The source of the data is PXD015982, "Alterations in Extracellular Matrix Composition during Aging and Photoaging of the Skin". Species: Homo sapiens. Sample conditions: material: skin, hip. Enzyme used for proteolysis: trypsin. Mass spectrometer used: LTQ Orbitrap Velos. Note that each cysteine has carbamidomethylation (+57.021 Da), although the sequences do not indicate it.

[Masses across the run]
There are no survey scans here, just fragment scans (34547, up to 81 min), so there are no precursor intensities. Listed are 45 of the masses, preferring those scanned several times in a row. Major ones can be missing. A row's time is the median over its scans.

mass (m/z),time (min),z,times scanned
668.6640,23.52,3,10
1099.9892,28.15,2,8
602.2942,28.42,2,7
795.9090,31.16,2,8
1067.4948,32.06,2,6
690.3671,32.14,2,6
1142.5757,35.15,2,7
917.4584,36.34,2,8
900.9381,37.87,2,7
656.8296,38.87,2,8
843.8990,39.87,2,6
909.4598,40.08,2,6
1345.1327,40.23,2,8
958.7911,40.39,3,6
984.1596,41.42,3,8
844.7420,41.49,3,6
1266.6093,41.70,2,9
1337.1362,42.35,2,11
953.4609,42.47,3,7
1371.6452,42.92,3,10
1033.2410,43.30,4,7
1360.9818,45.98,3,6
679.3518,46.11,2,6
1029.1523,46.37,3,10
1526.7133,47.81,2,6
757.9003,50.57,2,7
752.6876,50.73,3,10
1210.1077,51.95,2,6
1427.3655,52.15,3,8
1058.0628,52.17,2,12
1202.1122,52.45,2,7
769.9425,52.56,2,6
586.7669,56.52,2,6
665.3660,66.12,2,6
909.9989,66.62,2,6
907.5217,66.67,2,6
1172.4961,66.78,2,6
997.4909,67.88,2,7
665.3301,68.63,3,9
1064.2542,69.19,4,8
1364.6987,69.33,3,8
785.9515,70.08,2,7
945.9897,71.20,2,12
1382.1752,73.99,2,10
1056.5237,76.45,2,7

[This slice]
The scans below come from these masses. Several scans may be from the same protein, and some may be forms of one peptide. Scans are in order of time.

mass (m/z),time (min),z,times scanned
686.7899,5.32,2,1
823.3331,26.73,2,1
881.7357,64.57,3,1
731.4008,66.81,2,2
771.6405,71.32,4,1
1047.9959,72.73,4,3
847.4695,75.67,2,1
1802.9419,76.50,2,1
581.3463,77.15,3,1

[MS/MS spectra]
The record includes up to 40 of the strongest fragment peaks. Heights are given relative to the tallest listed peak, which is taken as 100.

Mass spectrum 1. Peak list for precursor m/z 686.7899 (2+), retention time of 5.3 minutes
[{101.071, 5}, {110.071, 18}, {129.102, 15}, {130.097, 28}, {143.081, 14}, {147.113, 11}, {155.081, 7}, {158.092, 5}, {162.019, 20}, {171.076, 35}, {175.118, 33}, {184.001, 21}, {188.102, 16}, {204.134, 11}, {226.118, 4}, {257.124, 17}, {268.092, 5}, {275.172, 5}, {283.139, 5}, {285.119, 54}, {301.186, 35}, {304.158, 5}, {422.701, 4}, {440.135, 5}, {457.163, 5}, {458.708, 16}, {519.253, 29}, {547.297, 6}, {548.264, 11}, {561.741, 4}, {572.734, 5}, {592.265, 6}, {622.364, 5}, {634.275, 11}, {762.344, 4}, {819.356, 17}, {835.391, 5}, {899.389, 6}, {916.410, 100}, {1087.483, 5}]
Peak assignments: y(1) +R 175.118, y(2) +E 304.158, y(4) +SQ 519.253, y(5) +D 634.275, y(6) +Q 762.344, y(7) +G 819.356, y(8) +P 916.410, y(8)++ 458.708, y(10) +GN 1087.483, b(5) 457.163, y(1)-NH3 158.092, y(8)-NH3 899.389, b(3)-H2O 268.092, b(5)-NH3 440.135, internal P[Oxidation]G-CO 143.081, internal PG 155.081, internal P[Oxidation]G 171.076, internal PGQ 283.139, internal P[Oxidation]GN 285.119, imm(Q) 101.071
Rank 1: GDP[Oxidation]GNPGQDSQER, likely, 70%
Protein: Collagen alpha-3(VI) chain (COL6A3, P12111), if the peptide is right

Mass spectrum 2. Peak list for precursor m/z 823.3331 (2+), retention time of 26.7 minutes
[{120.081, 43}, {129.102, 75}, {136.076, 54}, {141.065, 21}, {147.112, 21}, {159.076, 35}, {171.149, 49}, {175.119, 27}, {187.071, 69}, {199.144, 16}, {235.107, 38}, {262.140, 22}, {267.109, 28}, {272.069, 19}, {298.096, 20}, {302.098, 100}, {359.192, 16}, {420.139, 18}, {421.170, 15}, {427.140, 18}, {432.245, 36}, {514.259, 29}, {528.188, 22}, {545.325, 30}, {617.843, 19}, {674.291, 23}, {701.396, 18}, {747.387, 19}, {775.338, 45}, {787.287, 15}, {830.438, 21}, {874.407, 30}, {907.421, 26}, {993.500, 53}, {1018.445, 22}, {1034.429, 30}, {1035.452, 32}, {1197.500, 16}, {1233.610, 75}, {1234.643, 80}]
Peak assignments: y(1) +K 147.112, y(4) +HET 514.259, y(5) +C 674.291, y(6) +T 775.338, y(7) +V 874.407, y(8) +C 1034.429, y(9) +Y 1197.500, b(2) +GE 187.071, b(3) +D 302.098, y(1)-H2O 129.102, y(3)-H2O 359.192, a(2) 159.076, internal CHE 427.140, internal TCHE 528.188, imm(F) 120.081, imm(Y) 136.076
Rank 1: GEDFYCVTCHETK, confident, 99%
Protein: Four and a half LIM domains protein 1 (FHL1, Q13642)

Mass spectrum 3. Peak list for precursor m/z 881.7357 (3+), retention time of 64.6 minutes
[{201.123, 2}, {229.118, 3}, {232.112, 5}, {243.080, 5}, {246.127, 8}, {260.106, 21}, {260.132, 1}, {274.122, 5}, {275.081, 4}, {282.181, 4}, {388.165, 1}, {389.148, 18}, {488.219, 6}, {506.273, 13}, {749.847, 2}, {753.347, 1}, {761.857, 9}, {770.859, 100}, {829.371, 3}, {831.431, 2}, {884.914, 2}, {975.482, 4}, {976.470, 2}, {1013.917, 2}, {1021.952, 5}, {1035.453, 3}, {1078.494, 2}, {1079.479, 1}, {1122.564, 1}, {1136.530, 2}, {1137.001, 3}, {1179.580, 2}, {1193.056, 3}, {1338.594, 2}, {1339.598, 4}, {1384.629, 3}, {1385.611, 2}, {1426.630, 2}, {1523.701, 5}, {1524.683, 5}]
Peak assignments: y(4) 506.273, y(13)++ 770.859, y(15)++ +ID 884.914, y(17)++ +CN 1021.952, y(18)++ +I 1078.494, b(2) +VC 260.106, b(4) +LD 488.219, y(6)-NH3 831.431, y(8)-NH3 975.482, y(10)-NH3 1179.580, y(11)-NH3 1339.598, y(12)-NH3 1426.630, y(13)-H2O++ 761.857, a(2) 232.112, internal LD-CO 201.123, internal LD 229.118, internal CL-CO 246.127, internal CL 274.122, internal CN 275.081, internal ICN 388.165, internal CLD 389.148
Rank 1: VCLDICNIDPSCGFGSWRPSFR, probable, 90%
Protein: Collagen alpha-3(VI) chain (COL6A3, P12111)

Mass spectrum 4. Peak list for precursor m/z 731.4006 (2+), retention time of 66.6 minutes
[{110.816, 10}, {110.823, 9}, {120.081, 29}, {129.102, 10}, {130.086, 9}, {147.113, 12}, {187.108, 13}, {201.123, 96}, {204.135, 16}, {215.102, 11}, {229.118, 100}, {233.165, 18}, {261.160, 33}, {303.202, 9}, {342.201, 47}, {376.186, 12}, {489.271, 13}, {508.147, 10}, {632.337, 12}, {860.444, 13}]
Peak assignments: y(1) +K 147.113, y(2) +G 204.135, y(3) +V 303.202, y(7) 632.337, y(9) +LD 860.444, b(2) +DI 229.118, b(3) +I 342.201, b(4) +F 489.271, y(1)-H2O 129.102, y(1)-NH3 130.086, y(2)-NH3 187.108, a(2) 201.123, internal IF-CO 233.165, internal IF 261.160, imm(F) 120.081
Rank 1: DIIFLLDGSANVGK, confident, 99%
Protein: Collagen alpha-3(VI) chain (COL6A3, P12111)

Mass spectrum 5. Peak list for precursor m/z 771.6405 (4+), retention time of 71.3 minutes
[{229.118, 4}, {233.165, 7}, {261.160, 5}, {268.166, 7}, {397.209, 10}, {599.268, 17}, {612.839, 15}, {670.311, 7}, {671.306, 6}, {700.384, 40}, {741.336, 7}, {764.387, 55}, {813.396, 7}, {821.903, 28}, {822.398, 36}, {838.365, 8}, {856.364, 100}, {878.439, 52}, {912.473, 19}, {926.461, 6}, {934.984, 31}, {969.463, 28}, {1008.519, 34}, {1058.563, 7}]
Peak assignments: y(6) 700.384, y(8) +PD 912.473, y(11)++ +GVR 612.839, y(14)++ +SSE 764.387, y(15)++ +D 821.903, y(16)++ +I 878.439, y(17)++ +L 934.984, y(18)++ +F 1008.519, b(3) +PAV 268.166, b(4) +E 397.209, b(6) +SD 599.268, b(7) +A 670.311, b(8) +A 741.336, b(9) +D 856.364, b(10) +I 969.463, y(15)-NH3++ 813.396, y(17)-NH3++ 926.461, b(9)-H2O 838.365, internal VE 229.118, internal FL-CO 233.165, internal FL 261.160, y(15)++ isotope 822.398
Rank 1: PAVESDAADIVFLIDSSEGVRPDGFAHIR, confident, 99%
Protein: Collagen alpha-3(VI) chain (COL6A3, P12111)

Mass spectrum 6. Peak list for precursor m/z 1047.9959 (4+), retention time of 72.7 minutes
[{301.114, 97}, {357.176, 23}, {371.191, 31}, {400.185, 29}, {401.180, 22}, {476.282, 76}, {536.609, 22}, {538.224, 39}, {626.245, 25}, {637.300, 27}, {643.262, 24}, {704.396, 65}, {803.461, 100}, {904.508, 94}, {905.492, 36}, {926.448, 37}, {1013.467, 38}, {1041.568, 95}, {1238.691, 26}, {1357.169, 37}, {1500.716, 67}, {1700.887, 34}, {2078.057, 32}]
Peak assignments: y(4) 476.282, y(6) +VE 704.396, y(7) +V 803.461, y(8) +T 904.508, y(9) +H 1041.568, b(3) +NAD 301.114, b(4) +V 400.185, b(6) +NE 643.262, b(6)-NH3 626.245, internal NEL 357.176, internal ELQ 371.191, internal PDSTH 538.224
Rank 1: NADVNELQEIASEPDSTHVYNVAEFDLM[Oxidation]HTVVESLTR, probable, 90%
Protein: Collagen alpha-1(XIV) chain (COL14A1, Q05707)

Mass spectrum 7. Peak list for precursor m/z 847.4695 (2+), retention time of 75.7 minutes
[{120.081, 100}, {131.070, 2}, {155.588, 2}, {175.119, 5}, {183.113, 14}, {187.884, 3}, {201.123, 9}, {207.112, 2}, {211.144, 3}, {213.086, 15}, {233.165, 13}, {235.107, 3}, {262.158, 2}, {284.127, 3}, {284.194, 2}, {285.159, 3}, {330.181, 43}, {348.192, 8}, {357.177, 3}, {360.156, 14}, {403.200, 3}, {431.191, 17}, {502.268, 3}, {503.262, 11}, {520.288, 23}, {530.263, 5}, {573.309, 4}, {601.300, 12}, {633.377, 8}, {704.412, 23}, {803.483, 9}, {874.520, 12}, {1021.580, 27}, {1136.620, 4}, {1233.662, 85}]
Peak assignments: y(1) +R 175.119, y(4) +PTF 520.288, y(5) +I 633.377, y(6) +A 704.412, y(7) +V 803.483, y(8) +A 874.520, y(9) +F 1021.580, y(10) +D 1136.620, y(11) +P 1233.662, b(2) +IS 201.123, b(3) +F 348.192, y(4)-H2O 502.268, y(4)-NH3 503.262, b(2)-H2O 183.113, b(3)-H2O 330.181, internal SF-CO 207.112, internal IP 211.144, internal PD 213.086, internal SF 235.107, internal PDF 360.156, internal PDFA 431.191, internal PDFAV 530.263, internal PDFAVA 601.300, imm(F) 120.081
Rank 1: ISFIPDFAVAIPTFR, confident, 99%
Protein: Collagen alpha-3(VI) chain (COL6A3, P12111)

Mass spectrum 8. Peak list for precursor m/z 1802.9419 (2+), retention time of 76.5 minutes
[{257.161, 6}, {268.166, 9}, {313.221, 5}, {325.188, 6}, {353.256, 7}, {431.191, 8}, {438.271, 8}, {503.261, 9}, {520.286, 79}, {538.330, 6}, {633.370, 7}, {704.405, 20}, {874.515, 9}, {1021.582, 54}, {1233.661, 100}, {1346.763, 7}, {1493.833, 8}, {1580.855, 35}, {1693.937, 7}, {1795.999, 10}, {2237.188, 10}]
Relative to scan 7, the neutral mass is about 1910.94 Da heavier. Recurring here: that scan's y(4), y(5), y(6), y(8), y(9) and y(11).
Peak assignments: y(4) 520.286, y(5) +I 633.370, y(6) +A 704.405, y(8) +AV 874.515, y(9) +F 1021.582, y(11) +PD 1233.661, y(12) +I 1346.763, y(13) +F 1493.833, y(14) +S 1580.855, y(15) +I 1693.937, y(4)-NH3 503.261, internal AVP 268.166, internal GAVP 325.188, internal PDFA 431.191, internal PIGIG 438.271
Rank 1: GGAVPIGIGIGNADITEM[Oxidation]QTISFIPDFAVAIPTFR, probable, 90%
Protein: Collagen alpha-3(VI) chain (COL6A3, P12111)

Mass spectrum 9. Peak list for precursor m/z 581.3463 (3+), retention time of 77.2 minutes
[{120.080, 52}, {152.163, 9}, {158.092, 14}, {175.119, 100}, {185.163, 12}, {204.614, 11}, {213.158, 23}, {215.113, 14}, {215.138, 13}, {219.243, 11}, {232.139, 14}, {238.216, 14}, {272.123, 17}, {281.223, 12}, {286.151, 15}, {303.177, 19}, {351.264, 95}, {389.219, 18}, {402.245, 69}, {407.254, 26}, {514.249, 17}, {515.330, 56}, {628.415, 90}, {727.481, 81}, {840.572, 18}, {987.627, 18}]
Peak assignments: y(1) +R 175.119, y(2) +G 232.139, y(3) +A 303.177, y(4) +V 402.245, y(5) +L 515.330, y(6) +L 628.415, y(7) +V 727.481, y(8) +L 840.572, y(9) +F 987.627, b(5) 514.249, y(1)-NH3 158.092, y(2)-NH3 215.113, y(3)-NH3 286.151, a(2) 215.138, internal VL-CO 185.163, internal VL 213.158, internal DGV 272.123, internal LQF 389.219, imm(F) 120.080
Rank 1: IEDGVLQFLVLLVAGR, confident, 99%
Protein: Collagen alpha-3(VI) chain (COL6A3, P12111)

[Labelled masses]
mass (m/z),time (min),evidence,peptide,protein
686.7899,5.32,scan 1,GDP[Oxidation]GNPGQDSQER (uncertain),"COL6A3, if the peptide is right"
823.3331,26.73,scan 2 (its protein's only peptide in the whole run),GEDFYCVTCHETK,FHL1 (rests on one peptide)
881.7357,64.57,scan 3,VCLDICNIDPSCGFGSWRPSFR,COL6A3
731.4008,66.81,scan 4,DIIFLLDGSANVGK,COL6A3
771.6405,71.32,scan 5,PAVESDAADIVFLIDSSEGVRPDGFAHIR,COL6A3
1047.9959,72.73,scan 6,NADVNELQEIASEPDSTHVYNVAEFDLM[Oxidation]HTVVESLTR,COL14A1
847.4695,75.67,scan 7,ISFIPDFAVAIPTFR,COL6A3
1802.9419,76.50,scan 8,GGAVPIGIGIGNADITEM[Oxidation]QTISFIPDFAVAIPTFR,COL6A3
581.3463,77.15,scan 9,IEDGVLQFLVLLVAGR,COL6A3

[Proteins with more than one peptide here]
- Scans 3, 4, 5, 7, 8 and 9: 6 peptides of Collagen alpha-3(VI) chain (COL6A3, P12111). These scans cover residues 639-652, 936-951, 1158-1192, 1428-1456 and 2586-2607 of its 3177 residues. Scan 1 may belong here too.